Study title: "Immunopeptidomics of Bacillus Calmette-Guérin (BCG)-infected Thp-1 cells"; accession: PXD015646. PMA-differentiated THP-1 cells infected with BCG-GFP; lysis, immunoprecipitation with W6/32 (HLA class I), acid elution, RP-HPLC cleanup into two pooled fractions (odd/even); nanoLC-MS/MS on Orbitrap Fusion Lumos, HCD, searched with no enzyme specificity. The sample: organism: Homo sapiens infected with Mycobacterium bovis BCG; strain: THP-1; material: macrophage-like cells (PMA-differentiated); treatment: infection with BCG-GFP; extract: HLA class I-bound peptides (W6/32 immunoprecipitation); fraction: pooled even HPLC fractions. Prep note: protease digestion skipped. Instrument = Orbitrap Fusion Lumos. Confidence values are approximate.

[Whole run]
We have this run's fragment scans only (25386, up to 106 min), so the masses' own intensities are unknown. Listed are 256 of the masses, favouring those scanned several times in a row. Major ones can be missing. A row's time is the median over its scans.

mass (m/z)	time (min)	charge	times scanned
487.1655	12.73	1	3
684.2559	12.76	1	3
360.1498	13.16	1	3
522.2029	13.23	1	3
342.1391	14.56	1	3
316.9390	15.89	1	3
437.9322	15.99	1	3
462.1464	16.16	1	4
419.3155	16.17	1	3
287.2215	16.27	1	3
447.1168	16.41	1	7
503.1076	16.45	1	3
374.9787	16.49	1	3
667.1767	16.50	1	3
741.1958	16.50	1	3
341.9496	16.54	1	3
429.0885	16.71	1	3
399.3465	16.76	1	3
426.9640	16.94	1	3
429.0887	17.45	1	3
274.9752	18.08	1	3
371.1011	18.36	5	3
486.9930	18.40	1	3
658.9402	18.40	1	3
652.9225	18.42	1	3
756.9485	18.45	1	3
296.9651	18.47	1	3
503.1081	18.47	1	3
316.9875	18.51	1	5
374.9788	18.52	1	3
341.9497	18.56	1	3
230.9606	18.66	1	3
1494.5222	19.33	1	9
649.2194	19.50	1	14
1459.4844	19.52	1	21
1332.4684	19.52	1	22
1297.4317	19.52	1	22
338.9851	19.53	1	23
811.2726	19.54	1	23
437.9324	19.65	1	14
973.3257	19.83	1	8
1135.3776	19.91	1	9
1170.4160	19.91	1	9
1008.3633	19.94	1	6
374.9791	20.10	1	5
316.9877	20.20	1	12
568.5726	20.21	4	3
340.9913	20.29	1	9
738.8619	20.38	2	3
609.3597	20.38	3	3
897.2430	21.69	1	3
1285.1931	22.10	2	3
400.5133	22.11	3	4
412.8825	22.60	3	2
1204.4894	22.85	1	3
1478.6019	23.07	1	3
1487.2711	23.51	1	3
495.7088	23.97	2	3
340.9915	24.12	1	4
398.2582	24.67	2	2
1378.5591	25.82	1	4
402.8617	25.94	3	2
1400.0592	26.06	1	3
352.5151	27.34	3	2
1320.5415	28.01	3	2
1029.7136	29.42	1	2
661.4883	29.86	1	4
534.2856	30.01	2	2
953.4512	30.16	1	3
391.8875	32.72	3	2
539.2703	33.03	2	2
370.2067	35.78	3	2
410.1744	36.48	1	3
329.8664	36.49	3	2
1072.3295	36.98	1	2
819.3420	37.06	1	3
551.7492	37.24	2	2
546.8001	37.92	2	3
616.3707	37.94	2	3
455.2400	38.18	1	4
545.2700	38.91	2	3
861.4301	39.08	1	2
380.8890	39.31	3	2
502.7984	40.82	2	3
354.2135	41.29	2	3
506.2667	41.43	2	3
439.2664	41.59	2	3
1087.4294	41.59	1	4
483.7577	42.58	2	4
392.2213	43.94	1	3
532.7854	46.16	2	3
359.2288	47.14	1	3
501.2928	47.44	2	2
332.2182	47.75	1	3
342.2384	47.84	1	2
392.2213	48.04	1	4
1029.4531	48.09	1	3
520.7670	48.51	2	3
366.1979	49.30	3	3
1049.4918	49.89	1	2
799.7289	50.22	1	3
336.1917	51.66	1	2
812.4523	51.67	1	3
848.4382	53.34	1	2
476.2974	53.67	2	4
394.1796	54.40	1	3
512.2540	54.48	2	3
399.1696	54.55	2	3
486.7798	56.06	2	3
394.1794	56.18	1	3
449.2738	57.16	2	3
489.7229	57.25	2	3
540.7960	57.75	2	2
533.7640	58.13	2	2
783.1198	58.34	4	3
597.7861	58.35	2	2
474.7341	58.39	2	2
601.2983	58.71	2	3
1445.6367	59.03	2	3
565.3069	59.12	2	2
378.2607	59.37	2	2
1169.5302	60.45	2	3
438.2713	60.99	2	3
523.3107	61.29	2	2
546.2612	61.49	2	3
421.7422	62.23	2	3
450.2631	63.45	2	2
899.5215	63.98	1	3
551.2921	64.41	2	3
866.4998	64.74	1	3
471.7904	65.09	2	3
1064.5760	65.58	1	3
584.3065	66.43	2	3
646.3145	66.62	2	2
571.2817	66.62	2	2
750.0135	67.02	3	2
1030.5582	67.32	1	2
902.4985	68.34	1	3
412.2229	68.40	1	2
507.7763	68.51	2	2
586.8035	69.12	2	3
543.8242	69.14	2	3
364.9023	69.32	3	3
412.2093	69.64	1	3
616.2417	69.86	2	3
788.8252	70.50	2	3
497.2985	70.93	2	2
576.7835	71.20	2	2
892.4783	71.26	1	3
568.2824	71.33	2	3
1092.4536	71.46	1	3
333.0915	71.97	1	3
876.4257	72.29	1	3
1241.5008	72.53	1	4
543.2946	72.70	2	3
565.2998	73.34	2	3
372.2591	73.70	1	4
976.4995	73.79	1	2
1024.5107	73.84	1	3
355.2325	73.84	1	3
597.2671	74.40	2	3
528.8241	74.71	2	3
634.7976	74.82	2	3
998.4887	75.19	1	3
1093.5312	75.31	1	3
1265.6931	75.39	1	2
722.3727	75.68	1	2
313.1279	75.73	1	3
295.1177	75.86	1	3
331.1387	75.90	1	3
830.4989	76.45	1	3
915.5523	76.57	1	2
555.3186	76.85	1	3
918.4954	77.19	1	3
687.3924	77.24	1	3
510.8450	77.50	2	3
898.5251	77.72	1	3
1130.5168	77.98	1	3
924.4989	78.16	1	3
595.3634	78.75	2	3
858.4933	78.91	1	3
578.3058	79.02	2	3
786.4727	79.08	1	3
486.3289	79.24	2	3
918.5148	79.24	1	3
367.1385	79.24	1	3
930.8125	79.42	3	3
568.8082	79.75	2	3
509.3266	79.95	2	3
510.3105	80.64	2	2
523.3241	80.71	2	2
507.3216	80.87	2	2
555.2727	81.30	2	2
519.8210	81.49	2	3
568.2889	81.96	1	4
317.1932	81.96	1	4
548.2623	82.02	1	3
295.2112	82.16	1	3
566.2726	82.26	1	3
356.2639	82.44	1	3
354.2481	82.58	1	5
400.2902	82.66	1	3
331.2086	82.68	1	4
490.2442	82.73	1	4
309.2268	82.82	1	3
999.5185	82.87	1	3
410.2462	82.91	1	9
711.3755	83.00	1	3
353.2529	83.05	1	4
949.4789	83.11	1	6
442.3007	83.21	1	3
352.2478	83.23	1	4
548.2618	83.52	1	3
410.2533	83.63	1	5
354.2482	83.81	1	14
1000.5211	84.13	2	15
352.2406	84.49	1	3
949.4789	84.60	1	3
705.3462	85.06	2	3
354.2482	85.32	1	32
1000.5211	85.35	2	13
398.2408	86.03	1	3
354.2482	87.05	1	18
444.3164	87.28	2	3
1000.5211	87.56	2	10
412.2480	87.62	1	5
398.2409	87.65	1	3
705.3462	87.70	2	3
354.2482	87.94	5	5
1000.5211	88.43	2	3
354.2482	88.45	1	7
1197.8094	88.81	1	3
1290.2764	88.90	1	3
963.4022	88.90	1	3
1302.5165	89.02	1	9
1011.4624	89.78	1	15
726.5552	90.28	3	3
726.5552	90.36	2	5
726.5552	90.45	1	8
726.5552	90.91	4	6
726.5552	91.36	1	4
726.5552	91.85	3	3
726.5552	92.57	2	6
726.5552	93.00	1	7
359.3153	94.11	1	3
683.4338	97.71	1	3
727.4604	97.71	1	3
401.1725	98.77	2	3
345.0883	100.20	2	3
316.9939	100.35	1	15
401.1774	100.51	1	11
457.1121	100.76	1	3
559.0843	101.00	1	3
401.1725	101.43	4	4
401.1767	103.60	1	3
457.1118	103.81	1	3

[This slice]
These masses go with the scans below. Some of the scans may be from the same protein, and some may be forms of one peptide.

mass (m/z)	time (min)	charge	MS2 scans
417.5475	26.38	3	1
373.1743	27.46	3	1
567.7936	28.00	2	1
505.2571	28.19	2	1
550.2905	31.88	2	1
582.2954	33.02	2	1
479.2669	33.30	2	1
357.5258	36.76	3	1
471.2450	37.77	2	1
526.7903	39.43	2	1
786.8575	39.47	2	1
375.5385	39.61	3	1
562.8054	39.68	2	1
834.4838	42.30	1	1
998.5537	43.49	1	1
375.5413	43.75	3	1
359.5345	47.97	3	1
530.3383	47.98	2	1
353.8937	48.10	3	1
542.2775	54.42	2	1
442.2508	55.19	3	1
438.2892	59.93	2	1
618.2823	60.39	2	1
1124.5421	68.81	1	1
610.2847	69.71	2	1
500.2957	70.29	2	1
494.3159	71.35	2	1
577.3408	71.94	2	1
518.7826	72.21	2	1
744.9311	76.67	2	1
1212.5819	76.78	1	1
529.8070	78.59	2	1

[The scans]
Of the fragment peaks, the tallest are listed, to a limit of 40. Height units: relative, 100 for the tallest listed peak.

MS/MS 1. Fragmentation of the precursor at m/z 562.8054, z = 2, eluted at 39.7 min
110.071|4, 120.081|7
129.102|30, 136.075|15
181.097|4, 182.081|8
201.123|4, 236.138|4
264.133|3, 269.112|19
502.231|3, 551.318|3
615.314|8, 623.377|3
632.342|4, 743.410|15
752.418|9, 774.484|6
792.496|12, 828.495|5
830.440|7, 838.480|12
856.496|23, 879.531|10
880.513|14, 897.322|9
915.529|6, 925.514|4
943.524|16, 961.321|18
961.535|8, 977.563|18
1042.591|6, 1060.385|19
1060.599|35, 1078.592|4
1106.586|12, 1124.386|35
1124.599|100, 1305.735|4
Ranked matches:
- M(ox)PKELKLSY | secure
From: Caspase recruitment domain-containing protein 8 (CARD8, Q9Y2G2, Homo sapiens)
Fragment annotation: [(136.075, "Imm-Y"), (181.097, "b2-CH4SO"), (182.081, "y1"), (269.112, "y2"), (502.231, "b4"), (551.318, "b5-CH4SO"), (615.314, "b5"), (623.377, "y5"), (743.410, "b6"), (752.418, "y6"), (792.496, "b7-CH4SO"), (828.495, "a7"), (838.480, "b7-H2O"), (856.496, "b7"), (879.531, "b8-CH4SO"), (880.513, "y7"), (915.529, "a8"), (925.514, "b8-H2O"), (943.524, "b8"), (977.563, "y8"), (1124.599, "precursor")]

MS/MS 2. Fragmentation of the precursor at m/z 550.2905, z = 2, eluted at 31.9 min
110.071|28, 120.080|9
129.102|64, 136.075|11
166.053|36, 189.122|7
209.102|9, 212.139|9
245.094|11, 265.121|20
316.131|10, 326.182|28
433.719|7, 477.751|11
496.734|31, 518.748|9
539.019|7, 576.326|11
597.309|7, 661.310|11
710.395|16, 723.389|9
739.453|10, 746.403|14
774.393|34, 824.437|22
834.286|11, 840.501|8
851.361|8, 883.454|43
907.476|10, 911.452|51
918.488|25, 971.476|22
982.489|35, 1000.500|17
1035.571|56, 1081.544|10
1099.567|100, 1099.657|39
Ranked matches:
- KM(ox)TFHIHAV | secure
From: Dynein axonemal assembly factor 9 (DNAAF9, Q5TEA3, Homo sapiens)
Fragment annotation: [(110.071, "Imm-H"), (120.080, "Imm-F"), (189.122, "y2"), (212.139, "b2-CH4SO"), (326.182, "y3"), (576.326, "y5"), (597.309, "b5-CH4SO"), (661.310, "b5"), (710.395, "b6-CH4SO"), (723.389, "y6"), (746.403, "a6"), (774.393, "b6"), (824.437, "y7"), (883.454, "a7"), (907.476, "y8-CH4SO"), (911.452, "b7"), (918.488, "b8-CH4SO"), (971.476, "y8"), (982.489, "b8"), (1099.567, "precursor")]

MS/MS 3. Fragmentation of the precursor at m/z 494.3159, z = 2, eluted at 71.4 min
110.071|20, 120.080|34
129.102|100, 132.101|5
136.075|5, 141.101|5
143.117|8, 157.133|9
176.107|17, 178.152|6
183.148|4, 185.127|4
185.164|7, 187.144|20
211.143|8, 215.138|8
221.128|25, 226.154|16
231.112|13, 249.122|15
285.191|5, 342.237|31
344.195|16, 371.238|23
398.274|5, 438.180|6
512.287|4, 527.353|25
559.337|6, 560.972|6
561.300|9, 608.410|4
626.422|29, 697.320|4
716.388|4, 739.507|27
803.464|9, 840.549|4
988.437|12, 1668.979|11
Ranked matches:
- FTLVGKPLL | secure
From: Integrin alpha-X (ITGAX, P20702, Homo sapiens)
Fragment annotation: [(120.080, "Imm-F"), (132.101, "y1"), (221.128, "a2"), (231.112, "b2-H2O"), (249.122, "b2"), (285.191, "internal VGK"), (342.237, "y3"), (344.195, "b3-H2O"), (398.274, "internal LVGK"), (527.353, "y5"), (626.422, "y6"), (739.507, "y7"), (840.549, "y8")]

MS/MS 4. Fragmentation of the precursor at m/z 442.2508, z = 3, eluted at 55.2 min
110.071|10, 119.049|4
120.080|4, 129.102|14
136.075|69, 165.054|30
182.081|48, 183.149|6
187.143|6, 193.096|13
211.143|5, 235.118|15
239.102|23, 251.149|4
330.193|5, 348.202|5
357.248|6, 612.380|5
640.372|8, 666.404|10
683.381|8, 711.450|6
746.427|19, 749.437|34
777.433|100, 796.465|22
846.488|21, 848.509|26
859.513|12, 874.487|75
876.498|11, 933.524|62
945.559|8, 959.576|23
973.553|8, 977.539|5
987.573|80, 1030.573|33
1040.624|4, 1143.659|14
Ranked matches:
- LPHLERIQVGY | secure
From: Tigger transposable element-derived protein 6 (TIGD6, Q17RP2, Homo sapiens)
Fragment annotation: [(110.071, "Imm-H"), (136.075, "Imm-Y"), (182.081, "y1"), (183.149, "a2"), (211.143, "b2"), (239.102, "y2"), (330.193, "b3-H2O"), (348.202, "b3"), (746.427, "b6"), (859.513, "b7"), (959.576, "a8"), (977.539, "y8"), (987.573, "b8"), (1143.659, "b10")]

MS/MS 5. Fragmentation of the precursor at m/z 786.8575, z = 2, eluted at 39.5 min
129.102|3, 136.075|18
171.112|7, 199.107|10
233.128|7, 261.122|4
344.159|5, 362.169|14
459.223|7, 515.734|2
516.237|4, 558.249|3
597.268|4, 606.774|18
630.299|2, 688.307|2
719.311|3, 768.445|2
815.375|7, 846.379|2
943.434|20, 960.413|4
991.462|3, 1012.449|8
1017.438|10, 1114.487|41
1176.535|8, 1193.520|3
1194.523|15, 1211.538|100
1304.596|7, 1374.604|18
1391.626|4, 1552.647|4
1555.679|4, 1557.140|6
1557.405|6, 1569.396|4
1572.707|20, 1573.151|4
Ranked matches:
- TPYPPGPSGHGQQSY | secure
From: CREB-regulated transcription coactivator 2 (CRTC2, Q53ET0, Homo sapiens)
Fragment annotation: [(136.075, "Imm-Y"), (171.112, "a2"), (199.107, "b2"), (233.128, "internal PY-CO"), (261.122, "internal PY"), (344.159, "b3-H2O"), (362.169, "b3"), (459.223, "b4"), (515.734, "b11-H2O 2+"), (597.268, "y12-H2O 2+"), (719.311, "y6"), (960.413, "y9"), (991.462, "b10"), (1017.438, "y10"), (1114.487, "y11"), (1176.535, "b12"), (1193.520, "y12-H2O"), (1194.523, "y12-NH3"), (1211.538, "y12"), (1304.596, "b13"), (1374.604, "y13"), (1391.626, "b14"), (1572.707, "precursor")]

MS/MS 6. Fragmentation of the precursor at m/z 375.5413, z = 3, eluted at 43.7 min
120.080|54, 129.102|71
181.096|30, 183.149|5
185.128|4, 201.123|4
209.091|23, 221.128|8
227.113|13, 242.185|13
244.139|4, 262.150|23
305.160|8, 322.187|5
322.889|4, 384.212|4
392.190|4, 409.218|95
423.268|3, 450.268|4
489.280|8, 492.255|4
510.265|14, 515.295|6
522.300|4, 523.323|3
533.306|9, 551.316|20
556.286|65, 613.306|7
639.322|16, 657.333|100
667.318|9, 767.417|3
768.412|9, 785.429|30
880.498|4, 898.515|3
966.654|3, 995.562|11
Ranked matches:
- EPIKTFSRF | secure
From: U3 small nucleolar RNA-associated protein 15 homolog (UTP15, Q8TED0, Homo sapiens)
Fragment annotation: [(120.080, "Imm-F"), (209.091, "b2-H2O"), (242.185, "internal IK"), (244.139, "internal SR"), (305.160, "y2-NH3"), (322.187, "y2"), (384.212, "y6-H2O 2+"), (392.190, "y3-NH3"), (409.218, "y3"), (450.268, "b4-H2O"), (489.280, "y8-H2O 2+"), (492.255, "internal TFSR"), (551.316, "b5-H2O"), (556.286, "y4"), (639.322, "y5-H2O"), (657.333, "y5"), (767.417, "y6-H2O"), (785.429, "y6"), (880.498, "y7-H2O"), (898.515, "y7"), (995.562, "y8")]

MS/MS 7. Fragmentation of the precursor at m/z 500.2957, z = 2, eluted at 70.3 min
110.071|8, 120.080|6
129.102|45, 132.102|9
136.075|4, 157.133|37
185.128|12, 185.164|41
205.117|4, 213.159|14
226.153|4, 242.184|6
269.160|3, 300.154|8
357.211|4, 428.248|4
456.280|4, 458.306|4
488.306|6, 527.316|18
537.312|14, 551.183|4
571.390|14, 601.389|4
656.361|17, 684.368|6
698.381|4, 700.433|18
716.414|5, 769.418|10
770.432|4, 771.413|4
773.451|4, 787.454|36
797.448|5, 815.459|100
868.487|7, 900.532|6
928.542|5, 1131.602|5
Ranked matches:
- ALDELRAVI | secure
From: Class E basic helix-loop-helix protein 22 (BHLHE22, Q8NFJ8, Homo sapiens)
Fragment annotation: [(132.102, "y1"), (157.133, "a2"), (185.128, "b2"), (213.159, "y2-H2O"), (300.154, "b3"), (458.306, "y4"), (571.390, "y5"), (698.381, "b6"), (700.433, "y6"), (769.418, "b7"), (797.448, "y7-H2O"), (815.459, "y7"), (868.487, "b8"), (928.542, "y8")]

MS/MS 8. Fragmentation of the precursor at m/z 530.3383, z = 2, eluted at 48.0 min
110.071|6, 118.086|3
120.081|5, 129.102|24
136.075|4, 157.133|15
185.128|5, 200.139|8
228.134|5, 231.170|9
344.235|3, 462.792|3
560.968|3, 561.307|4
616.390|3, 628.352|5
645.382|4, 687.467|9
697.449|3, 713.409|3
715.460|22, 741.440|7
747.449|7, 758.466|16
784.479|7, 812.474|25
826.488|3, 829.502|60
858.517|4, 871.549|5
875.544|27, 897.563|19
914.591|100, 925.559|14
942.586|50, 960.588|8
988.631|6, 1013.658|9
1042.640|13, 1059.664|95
Ranked matches:
- ALKRFVNLV | secure
From: Sorting nexin-8 (SNX8, Q9Y5X2, Homo sapiens)
Fragment annotation: [(118.086, "y1"), (120.081, "Imm-F"), (157.133, "a2"), (185.128, "b2"), (200.139, "internal NL-CO"), (228.134, "internal NL"), (231.170, "y2"), (462.792, "b8-H2O 2+"), (616.390, "b5"), (687.467, "a6"), (697.449, "b6-H2O"), (715.460, "b6"), (747.449, "y6"), (812.474, "b7-NH3"), (829.502, "b7"), (858.517, "y7-NH3"), (875.544, "y7"), (914.591, "a8"), (925.559, "b8-NH3"), (942.586, "b8"), (988.631, "y8"), (1059.664, "precursor")]

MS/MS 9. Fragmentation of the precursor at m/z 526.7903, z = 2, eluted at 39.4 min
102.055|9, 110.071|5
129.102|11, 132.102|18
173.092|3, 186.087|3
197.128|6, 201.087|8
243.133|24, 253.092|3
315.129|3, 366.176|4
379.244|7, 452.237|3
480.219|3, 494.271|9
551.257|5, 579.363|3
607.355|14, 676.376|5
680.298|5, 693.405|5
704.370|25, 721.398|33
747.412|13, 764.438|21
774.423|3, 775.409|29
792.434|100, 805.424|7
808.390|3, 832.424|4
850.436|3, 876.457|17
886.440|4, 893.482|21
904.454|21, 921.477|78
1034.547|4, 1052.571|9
Ranked matches:
- LHDIKNAEL | probable
From: Tetratricopeptide repeat protein 13 (TTC13, Q8NBP0, Homo sapiens)
Fragment annotation: [(102.055, "Imm-E"), (110.071, "Imm-H"), (132.102, "y1"), (173.092, "internal AE-CO"), (186.087, "internal NA"), (201.087, "internal AE"), (243.133, "y2-H2O"), (253.092, "internal HD"), (315.129, "internal NAE"), (366.176, "b3"), (452.237, "b8-H2O 2+"), (494.271, "internal HDIK"), (579.363, "a5"), (607.355, "b5"), (693.405, "a6"), (704.370, "b6-NH3"), (721.398, "b6"), (764.438, "a7"), (774.423, "b7-H2O"), (775.409, "b7-NH3"), (792.434, "b7"), (893.482, "a8"), (904.454, "b8-NH3"), (921.477, "b8"), (1052.571, "precursor")]

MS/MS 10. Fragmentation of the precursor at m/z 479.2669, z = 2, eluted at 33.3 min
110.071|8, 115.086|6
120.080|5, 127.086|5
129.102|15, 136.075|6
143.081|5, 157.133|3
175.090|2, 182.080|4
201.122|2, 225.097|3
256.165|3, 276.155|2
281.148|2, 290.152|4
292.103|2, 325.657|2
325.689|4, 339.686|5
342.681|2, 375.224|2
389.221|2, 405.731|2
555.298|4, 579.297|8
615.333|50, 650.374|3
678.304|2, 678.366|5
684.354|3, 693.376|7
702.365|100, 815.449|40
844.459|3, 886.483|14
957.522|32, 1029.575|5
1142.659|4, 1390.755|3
Ranked matches:
- AAISHGRVF | secure
From: Large ribosomal subunit protein bL17m (MRPL17, Q9NRX2, Homo sapiens)
Fragment annotation: [(110.071, "Imm-H"), (115.086, "a2"), (120.080, "Imm-F"), (143.081, "b2"), (201.122, "internal IS"), (225.097, "internal SH"), (256.165, "b3"), (342.681, "y6-H2O 2+"), (615.333, "y5"), (684.354, "y6-H2O"), (693.376, "b7"), (702.365, "y6"), (815.449, "y7"), (886.483, "y8"), (957.522, "precursor")]

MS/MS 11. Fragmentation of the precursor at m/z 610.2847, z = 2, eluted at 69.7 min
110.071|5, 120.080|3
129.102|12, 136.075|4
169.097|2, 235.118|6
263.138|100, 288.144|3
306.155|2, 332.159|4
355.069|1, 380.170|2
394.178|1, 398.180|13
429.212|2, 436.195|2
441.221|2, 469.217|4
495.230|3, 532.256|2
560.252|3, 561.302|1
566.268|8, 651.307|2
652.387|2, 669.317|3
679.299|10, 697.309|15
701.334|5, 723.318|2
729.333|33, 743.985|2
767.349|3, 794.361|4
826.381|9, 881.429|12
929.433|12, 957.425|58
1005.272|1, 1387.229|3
Ranked matches:
- YPHPAYPMPF | secure
From: Galectin-9 (LGALS9, O00182, Homo sapiens) (or a close relative)
Fragment annotation: [(110.071, "Imm-H"), (120.080, "Imm-F"), (136.075, "Imm-Y"), (169.097, "internal PA"), (235.118, "internal PH"), (263.138, "y2"), (306.155, "internal HPA"), (332.159, "internal PAY"), (380.170, "b3-H2O"), (394.178, "y3"), (398.180, "b3"), (429.212, "internal PAYP"), (469.217, "internal HPAY"), (495.230, "b4"), (560.252, "internal PAYPM"), (566.268, "b5"), (701.334, "a6"), (729.333, "b6"), (826.381, "b7"), (929.433, "a8"), (957.425, "b8")]

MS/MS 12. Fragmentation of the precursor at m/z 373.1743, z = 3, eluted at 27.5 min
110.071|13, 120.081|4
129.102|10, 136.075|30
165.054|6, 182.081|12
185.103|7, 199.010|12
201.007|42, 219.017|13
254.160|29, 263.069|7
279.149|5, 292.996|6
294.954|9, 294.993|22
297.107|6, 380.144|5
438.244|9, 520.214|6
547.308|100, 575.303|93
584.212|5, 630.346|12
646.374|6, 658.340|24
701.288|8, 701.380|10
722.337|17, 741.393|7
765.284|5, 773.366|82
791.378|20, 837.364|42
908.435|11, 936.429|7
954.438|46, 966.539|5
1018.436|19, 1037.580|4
Ranked matches:
- VPRPSHM(ox)DY | probable
From: Protein GREB1 (GREB1, Q4ZG55, Homo sapiens)
Fragment annotation: [(110.071, "Imm-H"), (136.075, "Imm-Y"), (182.081, "y1"), (297.107, "y2"), (380.144, "y3-CH4SO"), (701.288, "y6-CH4SO"), (765.284, "y6"), (908.435, "a8"), (936.429, "b8"), (954.438, "y8-CH4SO"), (1018.436, "y8")]

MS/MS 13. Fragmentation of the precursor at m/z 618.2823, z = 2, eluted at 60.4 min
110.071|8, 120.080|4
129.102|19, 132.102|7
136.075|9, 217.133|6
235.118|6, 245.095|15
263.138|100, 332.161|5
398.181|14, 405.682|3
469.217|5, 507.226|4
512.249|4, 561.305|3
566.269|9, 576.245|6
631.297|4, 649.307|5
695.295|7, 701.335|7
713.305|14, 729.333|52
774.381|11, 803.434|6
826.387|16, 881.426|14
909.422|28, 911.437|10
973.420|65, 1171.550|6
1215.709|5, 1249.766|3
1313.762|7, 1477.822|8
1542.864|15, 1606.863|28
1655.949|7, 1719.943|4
Relative to scan 11, this peptide measures about 16.00 Da heavier. The peaks in common include scan 11's b3, b5, b6, b7 and y2. Moved by the same mass: scan 11's b8 to 973.420.
Ranked matches:
- YPHPAYPM(ox)PF | secure
From: Galectin-9 (LGALS9, O00182, Homo sapiens) (or a close relative)
Fragment annotation: [(110.071, "Imm-H"), (120.080, "Imm-F"), (136.075, "Imm-Y"), (235.118, "internal PH"), (245.095, "internal PM(ox)"), (263.138, "y2"), (332.161, "internal PAY"), (398.181, "b3"), (469.217, "internal HPAY"), (507.226, "y4"), (566.269, "b5"), (576.245, "internal PAYPM(ox)"), (701.335, "a6"), (729.333, "b6"), (774.381, "y7-CH4SO"), (826.387, "b7"), (909.422, "b8-CH4SO"), (911.437, "y8-CH4SO"), (973.420, "b8")]

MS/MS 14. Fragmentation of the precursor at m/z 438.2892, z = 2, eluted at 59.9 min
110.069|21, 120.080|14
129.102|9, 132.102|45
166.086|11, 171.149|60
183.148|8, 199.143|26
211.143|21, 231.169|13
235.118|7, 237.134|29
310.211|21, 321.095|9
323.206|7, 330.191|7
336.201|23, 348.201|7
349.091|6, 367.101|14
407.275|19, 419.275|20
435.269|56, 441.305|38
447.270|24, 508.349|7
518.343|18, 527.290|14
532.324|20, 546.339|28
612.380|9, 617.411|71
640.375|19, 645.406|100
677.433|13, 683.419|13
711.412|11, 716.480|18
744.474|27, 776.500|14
Ranked matches:
- VVVHPLVL | secure
From: 26S proteasome non-ATPase regulatory subunit 7 (PSMD7, P51665, Homo sapiens)
Fragment annotation: [(110.069, "Imm-H"), (132.102, "y1"), (171.149, "a2"), (183.148, "internal PL-CO"), (199.143, "b2"), (211.143, "internal PL"), (231.169, "y2"), (235.118, "internal HP"), (237.134, "internal VH"), (310.211, "internal PLV"), (323.206, "b6 2+"), (336.201, "internal VVH"), (348.201, "internal HPL"), (407.275, "a4"), (435.269, "b4"), (441.305, "y4"), (447.270, "internal VHPL"), (532.324, "b5"), (617.411, "a6"), (645.406, "b6"), (677.433, "y6"), (716.480, "a7"), (744.474, "b7"), (776.500, "y7")]

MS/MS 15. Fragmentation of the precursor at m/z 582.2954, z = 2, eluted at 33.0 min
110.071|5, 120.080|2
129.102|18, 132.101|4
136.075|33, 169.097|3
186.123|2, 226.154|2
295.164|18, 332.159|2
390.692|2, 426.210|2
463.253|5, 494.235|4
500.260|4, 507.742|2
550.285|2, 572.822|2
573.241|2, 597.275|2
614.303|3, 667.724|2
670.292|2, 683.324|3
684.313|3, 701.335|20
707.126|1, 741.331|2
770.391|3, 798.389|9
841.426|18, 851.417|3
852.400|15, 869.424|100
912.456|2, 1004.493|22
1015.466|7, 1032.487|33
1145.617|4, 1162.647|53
Ranked matches:
- KAYHNSPAYL | secure
From: SWI/SNF-related matrix-associated actin-dependent regulator of chromatin subfamily E member 1 (SMARCE1, Q969G3, Homo sapiens)
Fragment annotation: [(110.071, "Imm-H"), (132.101, "y1"), (136.075, "Imm-Y"), (169.097, "internal PA"), (295.164, "y2"), (332.159, "internal PAY"), (390.692, "b7-H2O 2+"), (426.210, "b8-H2O 2+"), (463.253, "y4"), (500.260, "b4"), (507.742, "b9-H2O 2+"), (550.285, "y5"), (597.275, "b5-NH3"), (614.303, "b5"), (683.324, "b6-H2O"), (684.313, "b6-NH3"), (701.335, "b6"), (770.391, "a7"), (798.389, "b7"), (841.426, "a8"), (851.417, "b8-H2O"), (852.400, "b8-NH3"), (869.424, "b8"), (1004.493, "a9"), (1015.466, "b9-NH3"), (1032.487, "b9")]

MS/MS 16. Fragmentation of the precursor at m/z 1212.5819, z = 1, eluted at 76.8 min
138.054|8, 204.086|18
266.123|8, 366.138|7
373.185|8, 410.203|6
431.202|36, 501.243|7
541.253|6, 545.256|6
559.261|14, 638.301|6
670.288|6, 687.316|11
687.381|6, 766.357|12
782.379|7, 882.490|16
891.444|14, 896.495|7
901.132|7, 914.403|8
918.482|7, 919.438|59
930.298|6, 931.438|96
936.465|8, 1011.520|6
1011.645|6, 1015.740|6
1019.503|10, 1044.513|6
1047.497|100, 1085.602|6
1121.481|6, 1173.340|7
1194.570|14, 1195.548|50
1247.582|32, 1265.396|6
Ranked matches:
- (pyro)-QGIPFQQHQF | secure
From: Alpha-N-acetylglucosaminidase (NAGLU, P54802, Homo sapiens)
Fragment annotation: [(266.123, "internal QH"), (373.185, "internal PFQ"), (431.202, "y3"), (501.243, "internal PFQQ"), (541.253, "y4-H2O"), (559.261, "y4"), (638.301, "internal PFQQH"), (670.288, "y5-NH3"), (687.316, "y5"), (766.357, "internal PFQQHQ"), (782.379, "b7"), (891.444, "a8"), (914.403, "y7-NH3"), (919.438, "b8"), (931.438, "y7"), (1019.503, "a9"), (1044.513, "y8"), (1047.497, "b9"), (1194.570, "precursor-H2O"), (1195.548, "precursor-NH3")]

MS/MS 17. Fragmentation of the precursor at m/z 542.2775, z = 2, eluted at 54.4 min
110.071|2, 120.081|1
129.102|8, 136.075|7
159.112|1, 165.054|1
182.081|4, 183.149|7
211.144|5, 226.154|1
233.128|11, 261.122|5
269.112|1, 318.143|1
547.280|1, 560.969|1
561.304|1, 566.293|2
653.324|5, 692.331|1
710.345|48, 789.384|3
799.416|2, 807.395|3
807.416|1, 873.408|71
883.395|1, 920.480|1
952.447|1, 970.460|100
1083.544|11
Ranked matches:
- LPYGSLRDY | secure
From: Tyrosine-protein kinase JAK2 (JAK2, O60674, Homo sapiens)
Fragment annotation: [(136.075, "Imm-Y"), (182.081, "y1"), (183.149, "a2"), (211.144, "b2"), (233.128, "internal PY-CO"), (261.122, "internal PY"), (318.143, "internal PYG"), (566.293, "y4"), (653.324, "y5"), (692.331, "y6-H2O"), (710.345, "y6"), (873.408, "y7"), (952.447, "y8-H2O"), (970.460, "y8"), (1083.544, "precursor")]

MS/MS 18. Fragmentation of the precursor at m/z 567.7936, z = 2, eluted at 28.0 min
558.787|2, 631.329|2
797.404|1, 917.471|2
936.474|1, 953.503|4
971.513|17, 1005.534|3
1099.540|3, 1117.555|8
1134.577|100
Ranked matches:
- EAFRGVHRY | probable
From: Chloride intracellular channel protein 1 (CLIC1, O00299, Homo sapiens)
Fragment annotation: [(558.787, "precursor-H2O 2+"), (631.329, "y5"), (797.404, "b7"), (917.471, "y7-NH3"), (936.474, "b8-NH3"), (953.503, "b8"), (1005.534, "y8"), (1134.577, "precursor")]

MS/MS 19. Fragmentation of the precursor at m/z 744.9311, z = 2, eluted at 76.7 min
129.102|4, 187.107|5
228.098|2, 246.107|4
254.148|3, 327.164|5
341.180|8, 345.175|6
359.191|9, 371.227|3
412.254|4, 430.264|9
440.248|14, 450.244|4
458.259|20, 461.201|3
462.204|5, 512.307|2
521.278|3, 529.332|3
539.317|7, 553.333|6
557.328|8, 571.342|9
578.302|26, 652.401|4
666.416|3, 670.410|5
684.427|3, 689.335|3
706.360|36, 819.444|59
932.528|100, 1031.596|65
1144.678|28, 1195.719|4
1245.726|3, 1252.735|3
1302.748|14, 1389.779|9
Ranked matches:
- VSGTLVLLQGARGFA | secure
From: Monocyte differentiation antigen CD14 (CD14, P08571, Homo sapiens)
Fragment annotation: [(187.107, "b2"), (228.098, "internal SGT-H2O"), (246.107, "internal SGT"), (327.164, "b4-H2O"), (345.175, "b4"), (359.191, "internal SGTL"), (371.227, "internal GTLV"), (412.254, "internal LLQG"), (430.264, "a5"), (440.248, "b5-H2O"), (450.244, "y4"), (458.259, "b5"), (521.278, "y5"), (529.332, "a6"), (539.317, "b6-H2O"), (557.328, "b6"), (578.302, "y6"), (652.401, "b7-H2O"), (670.410, "b7"), (689.335, "y7-NH3"), (706.360, "y7"), (819.444, "y8"), (932.528, "y9"), (1031.596, "y10"), (1144.678, "y11"), (1195.719, "b12"), (1245.726, "y12"), (1252.735, "b13"), (1302.748, "y13"), (1389.779, "y14")]

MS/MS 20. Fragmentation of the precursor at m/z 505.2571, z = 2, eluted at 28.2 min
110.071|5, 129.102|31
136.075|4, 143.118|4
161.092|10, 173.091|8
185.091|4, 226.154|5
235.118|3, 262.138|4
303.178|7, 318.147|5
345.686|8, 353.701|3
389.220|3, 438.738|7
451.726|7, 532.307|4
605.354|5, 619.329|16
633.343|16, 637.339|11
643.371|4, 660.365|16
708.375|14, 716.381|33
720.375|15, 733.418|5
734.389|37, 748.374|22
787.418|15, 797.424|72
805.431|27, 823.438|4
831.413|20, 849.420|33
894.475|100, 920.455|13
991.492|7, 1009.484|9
Ranked matches:
- DPHWVLTAA | secure
From: Transmembrane protease serine 4 (TMPRSS4, Q9NRS4, Homo sapiens)
Fragment annotation: [(110.071, "Imm-H"), (161.092, "y2"), (173.091, "internal TA"), (185.091, "a2"), (235.118, "internal PH"), (262.138, "y3"), (318.147, "b5 2+"), (438.738, "y8-H2O 2+"), (451.726, "b8-H2O 2+"), (633.343, "internal PHWVL"), (660.365, "y6"), (720.375, "a6"), (734.389, "internal PHWVLT"), (748.374, "b6"), (797.424, "y7"), (831.413, "b7-H2O"), (849.420, "b7"), (894.475, "y8"), (920.455, "b8")]

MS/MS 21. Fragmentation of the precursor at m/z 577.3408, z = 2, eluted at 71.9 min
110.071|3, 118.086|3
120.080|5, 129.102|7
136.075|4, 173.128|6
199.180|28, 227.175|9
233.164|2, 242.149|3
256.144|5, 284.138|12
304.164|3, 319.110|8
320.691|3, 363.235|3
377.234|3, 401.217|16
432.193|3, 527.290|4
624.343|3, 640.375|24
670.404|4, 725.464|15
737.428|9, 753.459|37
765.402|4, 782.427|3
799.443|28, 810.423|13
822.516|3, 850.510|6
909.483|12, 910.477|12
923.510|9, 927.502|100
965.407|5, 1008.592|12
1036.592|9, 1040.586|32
Ranked matches:
- ILQERIPWV | secure
From: Tyrosine-protein kinase JAK2 (JAK2, O60674, Homo sapiens)
Fragment annotation: [(118.086, "y1"), (199.180, "a2"), (227.175, "b2"), (242.149, "internal LQ"), (256.144, "internal PW-CO"), (284.138, "internal PW"), (304.164, "y2"), (320.691, "b5 2+"), (377.234, "b6 2+"), (401.217, "y3"), (527.290, "internal LQER"), (640.375, "b5"), (670.404, "y5"), (725.464, "a6"), (753.459, "b6"), (799.443, "y6"), (822.516, "a7"), (850.510, "b7"), (909.483, "y7-H2O"), (910.477, "y7-NH3"), (927.502, "y7"), (1008.592, "a8"), (1036.592, "b8"), (1040.586, "y8")]

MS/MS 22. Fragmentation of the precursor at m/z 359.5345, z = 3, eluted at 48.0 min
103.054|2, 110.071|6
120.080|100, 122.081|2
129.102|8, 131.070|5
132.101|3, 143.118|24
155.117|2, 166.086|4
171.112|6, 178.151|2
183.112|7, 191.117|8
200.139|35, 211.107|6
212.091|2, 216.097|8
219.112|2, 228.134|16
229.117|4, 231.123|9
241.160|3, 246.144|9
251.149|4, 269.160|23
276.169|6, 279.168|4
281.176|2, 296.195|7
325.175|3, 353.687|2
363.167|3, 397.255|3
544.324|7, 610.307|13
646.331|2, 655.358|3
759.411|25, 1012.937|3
Ranked matches:
- FAVSQFKHL | secure
From: Phospholipid-transporting ATPase VD (ATP10D, Q9P241, Homo sapiens)
Fragment annotation: [(110.071, "Imm-H"), (120.080, "Imm-F"), (132.101, "y1"), (143.118, "internal AV-CO"), (171.112, "internal AV"), (191.117, "a2"), (216.097, "internal SQ"), (219.112, "b2"), (251.149, "y2-H2O"), (269.160, "y2"), (276.169, "internal FK"), (363.167, "internal SQF"), (397.255, "y3"), (544.324, "y4"), (655.358, "y5-NH3"), (759.411, "y6")]

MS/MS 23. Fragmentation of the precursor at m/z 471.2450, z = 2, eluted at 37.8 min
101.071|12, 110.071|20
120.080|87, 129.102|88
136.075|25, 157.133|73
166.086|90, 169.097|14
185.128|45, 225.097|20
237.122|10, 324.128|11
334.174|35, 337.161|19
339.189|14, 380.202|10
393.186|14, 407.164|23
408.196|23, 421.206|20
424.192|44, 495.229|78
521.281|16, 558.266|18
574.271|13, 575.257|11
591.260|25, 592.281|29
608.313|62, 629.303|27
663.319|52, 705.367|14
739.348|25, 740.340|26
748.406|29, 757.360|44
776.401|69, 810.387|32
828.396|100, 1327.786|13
Ranked matches:
- IAQAHSPAF | secure
From: Monocyte differentiation antigen CD14 (CD14, P08571, Homo sapiens)
Fragment annotation: [(101.071, "Imm-Q"), (110.071, "Imm-H"), (120.080, "Imm-F"), (157.133, "a2"), (166.086, "y1"), (169.097, "internal PA"), (185.128, "b2"), (225.097, "internal HS"), (237.122, "y2"), (334.174, "y3"), (337.161, "internal QAH"), (393.186, "internal AHSP"), (408.196, "internal AQAH"), (421.206, "y4"), (424.192, "internal QAHS"), (521.281, "b5"), (558.266, "y5"), (608.313, "b6"), (629.303, "y6"), (705.367, "b7"), (739.348, "y7-H2O"), (740.340, "y7-NH3"), (748.406, "a8"), (757.360, "y7"), (776.401, "b8"), (810.387, "y8-H2O"), (828.396, "y8")]

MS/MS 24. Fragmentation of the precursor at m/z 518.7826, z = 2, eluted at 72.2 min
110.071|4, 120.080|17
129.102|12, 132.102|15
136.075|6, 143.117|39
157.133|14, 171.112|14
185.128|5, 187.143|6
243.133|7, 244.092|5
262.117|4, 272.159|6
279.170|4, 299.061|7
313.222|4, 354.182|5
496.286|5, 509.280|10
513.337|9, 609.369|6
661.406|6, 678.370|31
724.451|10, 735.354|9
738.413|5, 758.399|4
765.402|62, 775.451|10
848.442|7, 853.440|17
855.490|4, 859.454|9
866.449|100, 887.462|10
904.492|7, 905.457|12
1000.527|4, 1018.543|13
Ranked matches:
- GLTSGRWFL | secure
From: Rho guanine nucleotide exchange factor 39 (ARHGEF39, Q8N4T4, Homo sapiens)
Fragment annotation: [(120.080, "Imm-F"), (132.102, "y1"), (143.117, "a2"), (171.112, "b2"), (272.159, "b3"), (279.170, "y2"), (678.370, "y5"), (758.399, "b7"), (765.402, "y6"), (848.442, "y7-H2O"), (866.449, "y7"), (905.457, "b8")]

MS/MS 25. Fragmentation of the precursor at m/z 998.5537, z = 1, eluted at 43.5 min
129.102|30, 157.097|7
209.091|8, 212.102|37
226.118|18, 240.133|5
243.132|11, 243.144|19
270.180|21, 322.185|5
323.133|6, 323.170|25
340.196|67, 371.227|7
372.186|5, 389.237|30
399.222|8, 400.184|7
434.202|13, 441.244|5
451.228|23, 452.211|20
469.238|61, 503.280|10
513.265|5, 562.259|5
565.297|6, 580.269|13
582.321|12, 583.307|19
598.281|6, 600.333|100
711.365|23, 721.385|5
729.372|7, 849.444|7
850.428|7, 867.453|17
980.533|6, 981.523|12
Ranked matches:
- GVIEPNKEL | secure
From: Golgin-45 (BLZF1, Q9H2G9, Homo sapiens)
Fragment annotation: [(129.102, "a2"), (157.097, "b2"), (212.102, "internal PN"), (243.132, "y2-H2O"), (243.144, "internal NK"), (270.180, "b3"), (340.196, "internal PNK"), (371.227, "y3-H2O"), (372.186, "internal NKE"), (389.237, "y3"), (399.222, "b4"), (469.238, "internal EPNK"), (503.280, "y4"), (582.321, "y5-H2O"), (583.307, "y5-NH3"), (600.333, "y5"), (711.365, "y6-H2O"), (721.385, "b7-NH3"), (729.372, "y6"), (849.444, "b8-H2O"), (850.428, "b8-NH3"), (867.453, "b8"), (980.533, "precursor-H2O"), (981.523, "precursor-NH3")]

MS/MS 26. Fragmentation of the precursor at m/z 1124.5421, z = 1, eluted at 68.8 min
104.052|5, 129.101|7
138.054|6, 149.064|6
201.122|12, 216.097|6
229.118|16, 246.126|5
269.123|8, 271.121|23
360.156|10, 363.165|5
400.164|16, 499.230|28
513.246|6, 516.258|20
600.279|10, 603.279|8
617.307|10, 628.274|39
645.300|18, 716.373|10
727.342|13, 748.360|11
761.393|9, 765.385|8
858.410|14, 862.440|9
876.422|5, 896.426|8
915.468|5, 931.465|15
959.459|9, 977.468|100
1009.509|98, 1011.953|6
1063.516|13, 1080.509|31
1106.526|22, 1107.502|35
Ranked matches:
- DLMREVNTF | secure
From: Deoxyguanosine kinase, mitochondrial (DGUOK, Q16854, Homo sapiens)
Fragment annotation: [(104.052, "Imm-M"), (201.122, "a2"), (216.097, "internal NT"), (229.118, "b2"), (360.156, "b3"), (363.165, "y3-H2O"), (499.230, "b4-NH3"), (516.258, "b4"), (617.307, "a5"), (628.274, "b5-NH3"), (645.300, "b5"), (727.342, "b6-NH3"), (748.360, "y6-NH3"), (765.385, "y6"), (858.410, "b7"), (896.426, "y7"), (931.465, "a8"), (959.459, "b8"), (1009.509, "y8"), (1106.526, "precursor-H2O"), (1107.502, "precursor-NH3")]

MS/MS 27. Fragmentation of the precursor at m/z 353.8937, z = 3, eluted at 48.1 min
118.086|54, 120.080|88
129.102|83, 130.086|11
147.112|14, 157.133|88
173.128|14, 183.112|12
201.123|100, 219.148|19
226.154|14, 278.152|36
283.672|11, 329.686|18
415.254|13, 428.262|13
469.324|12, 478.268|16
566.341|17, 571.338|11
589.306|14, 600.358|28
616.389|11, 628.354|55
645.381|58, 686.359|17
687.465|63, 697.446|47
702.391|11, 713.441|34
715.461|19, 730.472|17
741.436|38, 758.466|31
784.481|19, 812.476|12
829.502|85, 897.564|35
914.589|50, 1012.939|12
The same neutral mass as scan 8, in a different charge state and at about the same time. The peaks in common include scan 8's b5, b6, b7 and y1.
Ranked matches:
- ALKRFVNLV | secure
From: Sorting nexin-8 (SNX8, Q9Y5X2, Homo sapiens)
Fragment annotation: [(118.086, "y1"), (120.080, "Imm-F"), (157.133, "a2"), (415.254, "b7 2+"), (469.324, "b4"), (616.389, "b5"), (687.465, "a6"), (697.446, "b6-H2O"), (715.461, "b6"), (812.476, "b7-NH3"), (829.502, "b7")]

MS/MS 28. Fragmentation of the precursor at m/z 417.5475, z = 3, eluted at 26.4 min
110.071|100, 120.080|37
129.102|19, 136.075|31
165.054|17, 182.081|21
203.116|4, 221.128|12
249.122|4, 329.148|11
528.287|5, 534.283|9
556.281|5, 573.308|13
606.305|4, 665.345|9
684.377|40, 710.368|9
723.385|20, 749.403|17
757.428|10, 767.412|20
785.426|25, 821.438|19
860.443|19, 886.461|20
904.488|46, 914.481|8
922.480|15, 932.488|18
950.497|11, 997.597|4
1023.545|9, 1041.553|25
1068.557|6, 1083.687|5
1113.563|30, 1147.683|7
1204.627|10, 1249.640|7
Ranked matches:
- HPRTNSKTFY | secure
From: Oxysterol-binding protein-related protein 8 (OSBPL8, Q9BZF1, Homo sapiens)
Fragment annotation: [(110.071, "Imm-H"), (120.080, "Imm-F"), (136.075, "Imm-Y"), (182.081, "y1"), (221.128, "internal TF-CO"), (249.122, "internal TF"), (329.148, "y2"), (556.281, "internal PRTNS"), (606.305, "b5"), (684.377, "internal PRTNSK"), (821.438, "b7"), (922.480, "b8"), (1113.563, "y9")]

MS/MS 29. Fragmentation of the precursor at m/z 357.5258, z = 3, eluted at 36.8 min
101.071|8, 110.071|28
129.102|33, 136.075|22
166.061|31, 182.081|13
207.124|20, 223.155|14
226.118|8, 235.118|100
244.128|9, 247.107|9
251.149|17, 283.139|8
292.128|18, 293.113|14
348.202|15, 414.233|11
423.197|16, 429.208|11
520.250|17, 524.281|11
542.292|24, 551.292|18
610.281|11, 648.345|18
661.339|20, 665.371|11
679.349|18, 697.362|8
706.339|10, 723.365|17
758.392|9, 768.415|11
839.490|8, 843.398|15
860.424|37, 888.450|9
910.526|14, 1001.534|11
Ranked matches:
- IPHLGDKQY | secure
From: Zinc finger protein 600 (ZNF600, Q6ZNG1, Homo sapiens) (or a close relative)
Fragment annotation: [(101.071, "Imm-Q"), (110.071, "Imm-H"), (136.075, "Imm-Y"), (182.081, "y1"), (292.128, "y2-H2O"), (293.113, "y2-NH3"), (348.202, "b3"), (414.233, "internal LGDK"), (423.197, "internal HLGD"), (429.208, "internal GDKQ"), (520.250, "internal PHLGD"), (610.281, "y5"), (648.345, "internal PHLGDK"), (706.339, "y6-NH3"), (723.365, "y6"), (843.398, "y7-NH3"), (860.424, "y7")]

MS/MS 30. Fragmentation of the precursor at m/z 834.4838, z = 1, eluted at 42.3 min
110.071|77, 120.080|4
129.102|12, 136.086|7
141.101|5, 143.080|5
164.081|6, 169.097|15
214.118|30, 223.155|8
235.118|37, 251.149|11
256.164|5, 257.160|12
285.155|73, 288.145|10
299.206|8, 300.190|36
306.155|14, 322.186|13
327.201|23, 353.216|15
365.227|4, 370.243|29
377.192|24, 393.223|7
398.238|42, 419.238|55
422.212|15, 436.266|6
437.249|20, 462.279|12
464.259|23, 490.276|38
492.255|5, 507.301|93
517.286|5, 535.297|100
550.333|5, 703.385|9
Ranked matches:
- AAAALHPAL | secure
From: Class E basic helix-loop-helix protein 22 (BHLHE22, Q8NFJ8, Homo sapiens)
Fragment annotation: [(110.071, "Imm-H"), (141.101, "internal PA-CO"), (143.080, "b2"), (169.097, "internal PA"), (214.118, "b3"), (223.155, "internal LH-CO"), (235.118, "internal HP"), (251.149, "internal LH"), (256.164, "internal AAL"), (257.160, "a4"), (285.155, "b4"), (300.190, "y3"), (306.155, "internal HPA"), (322.186, "internal ALH"), (327.201, "internal AAAL"), (370.243, "a5"), (393.223, "internal AALH"), (398.238, "b5"), (419.238, "y4-H2O"), (437.249, "y4"), (507.301, "a6"), (517.286, "b6-H2O"), (535.297, "b6"), (550.333, "y5"), (703.385, "b8")]

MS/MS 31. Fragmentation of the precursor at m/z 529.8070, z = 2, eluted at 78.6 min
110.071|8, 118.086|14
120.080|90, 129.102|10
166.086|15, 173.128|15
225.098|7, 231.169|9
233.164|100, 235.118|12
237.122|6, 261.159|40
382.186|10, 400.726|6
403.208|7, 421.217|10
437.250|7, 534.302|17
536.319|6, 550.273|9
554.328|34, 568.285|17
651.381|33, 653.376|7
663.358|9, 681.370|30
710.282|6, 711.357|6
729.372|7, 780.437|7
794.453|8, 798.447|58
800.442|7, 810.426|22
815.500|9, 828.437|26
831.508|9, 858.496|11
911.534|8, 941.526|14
Ranked matches:
- FLFPHSVLV | secure
From: Transmembrane protein 106C (TMEM106C, Q9BVX2, Homo sapiens)
Fragment annotation: [(110.071, "Imm-H"), (118.086, "y1"), (120.080, "Imm-F"), (225.098, "internal HS"), (231.169, "y2"), (233.164, "a2"), (235.118, "internal PH"), (261.159, "b2"), (382.186, "internal FPH"), (421.217, "internal PHSV"), (437.250, "internal HSVL"), (534.302, "internal PHSVL"), (536.319, "y5-H2O"), (554.328, "y5"), (651.381, "y6"), (711.357, "b6-H2O"), (729.372, "b6"), (780.437, "y7-H2O"), (798.447, "y7"), (800.442, "a7"), (810.426, "b7-H2O"), (828.437, "b7"), (911.534, "y8"), (941.526, "b8")]

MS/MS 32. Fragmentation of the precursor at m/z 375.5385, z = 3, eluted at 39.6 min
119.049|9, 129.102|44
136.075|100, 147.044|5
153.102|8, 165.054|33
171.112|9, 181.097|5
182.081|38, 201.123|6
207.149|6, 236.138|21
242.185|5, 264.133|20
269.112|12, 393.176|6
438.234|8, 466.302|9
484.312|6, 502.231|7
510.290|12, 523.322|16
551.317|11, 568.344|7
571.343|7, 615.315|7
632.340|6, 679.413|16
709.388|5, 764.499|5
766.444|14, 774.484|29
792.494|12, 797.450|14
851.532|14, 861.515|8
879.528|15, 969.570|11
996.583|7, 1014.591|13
Same neutral mass as scan 1, at another charge and at about the same time. Recurring here: that scan's b4, b5, y1 and y2.
Ranked matches:
- M(ox)PKELKLSY | secure
From: Caspase recruitment domain-containing protein 8 (CARD8, Q9Y2G2, Homo sapiens)
Fragment annotation: [(136.075, "Imm-Y"), (181.097, "b2-CH4SO"), (182.081, "y1"), (269.112, "y2"), (438.234, "b4-CH4SO"), (484.312, "internal ELKL"), (502.231, "b4"), (510.290, "y4"), (551.317, "b5-CH4SO"), (615.315, "b5"), (679.413, "b6-CH4SO"), (792.494, "b7-CH4SO"), (879.528, "b8-CH4SO")]

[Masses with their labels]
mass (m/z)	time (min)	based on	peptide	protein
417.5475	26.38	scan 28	HPRTNSKTFY	OSBPL8
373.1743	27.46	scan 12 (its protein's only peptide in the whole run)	VPRPSHM(ox)DY	GREB1 (rests on one peptide)
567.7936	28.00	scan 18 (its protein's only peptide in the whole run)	EAFRGVHRY	CLIC1 (rests on one peptide)
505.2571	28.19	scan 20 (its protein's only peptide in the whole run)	DPHWVLTAA	TMPRSS4 (rests on one peptide)
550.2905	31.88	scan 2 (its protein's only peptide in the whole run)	KM(ox)TFHIHAV	DNAAF9 (rests on one peptide)
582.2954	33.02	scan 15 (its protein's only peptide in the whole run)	KAYHNSPAYL	SMARCE1 (rests on one peptide)
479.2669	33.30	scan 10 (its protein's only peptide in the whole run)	AAISHGRVF	MRPL17 (rests on one peptide)
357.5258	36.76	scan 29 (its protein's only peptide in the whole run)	IPHLGDKQY	ZNF600 (or a close relative) (rests on one peptide)
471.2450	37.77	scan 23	IAQAHSPAF	CD14
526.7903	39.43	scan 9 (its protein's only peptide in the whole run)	LHDIKNAEL	TTC13 (rests on one peptide)
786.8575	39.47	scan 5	TPYPPGPSGHGQQSY	CRTC2
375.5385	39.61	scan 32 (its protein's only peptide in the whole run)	M(ox)PKELKLSY	CARD8 (rests on one peptide)
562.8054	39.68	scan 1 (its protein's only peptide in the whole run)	M(ox)PKELKLSY	CARD8 (rests on one peptide)
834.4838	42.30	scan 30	AAAALHPAL	BHLHE22
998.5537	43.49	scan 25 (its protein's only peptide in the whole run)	GVIEPNKEL	BLZF1 (rests on one peptide)
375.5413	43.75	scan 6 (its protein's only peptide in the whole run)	EPIKTFSRF	UTP15 (rests on one peptide)
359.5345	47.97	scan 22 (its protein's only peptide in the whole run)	FAVSQFKHL	ATP10D (rests on one peptide)
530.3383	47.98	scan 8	ALKRFVNLV	SNX8
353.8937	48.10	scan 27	ALKRFVNLV	SNX8
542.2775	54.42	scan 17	LPYGSLRDY	JAK2
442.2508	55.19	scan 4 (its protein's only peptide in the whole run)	LPHLERIQVGY	TIGD6 (rests on one peptide)
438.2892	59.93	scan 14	VVVHPLVL	PSMD7
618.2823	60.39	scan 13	YPHPAYPM(ox)PF	LGALS9 (or a close relative)
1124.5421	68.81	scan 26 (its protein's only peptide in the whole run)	DLMREVNTF	DGUOK (rests on one peptide)
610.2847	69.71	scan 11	YPHPAYPMPF	LGALS9 (or a close relative)
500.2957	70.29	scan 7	ALDELRAVI	BHLHE22
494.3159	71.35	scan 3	FTLVGKPLL	ITGAX
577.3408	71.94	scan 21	ILQERIPWV	JAK2
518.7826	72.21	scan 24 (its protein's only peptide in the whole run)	GLTSGRWFL	ARHGEF39 (rests on one peptide)
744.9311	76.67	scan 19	VSGTLVLLQGARGFA	CD14
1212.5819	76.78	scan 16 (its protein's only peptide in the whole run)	(pyro)-QGIPFQQHQF	NAGLU (rests on one peptide)
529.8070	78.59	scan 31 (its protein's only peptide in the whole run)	FLFPHSVLV	TMEM106C (rests on one peptide)

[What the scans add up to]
- Scans 7 and 30: 2 peptides of Class E basic helix-loop-helix protein 22 (BHLHE22, Q8NFJ8, Homo sapiens). These scans cover residues 261-269 and 330-338 of its 381 residues.
- Scans 17 and 21: 2 peptides of Tyrosine-protein kinase JAK2 (JAK2, O60674, Homo sapiens). These scans cover residues 711-719 and 932-940 of its 1132 residues.
- Scans 19 and 23: 2 peptides of Monocyte differentiation antigen CD14 (CD14, P08571, Homo sapiens). These scans cover residues 177-185 and 361-375 of its 375 residues.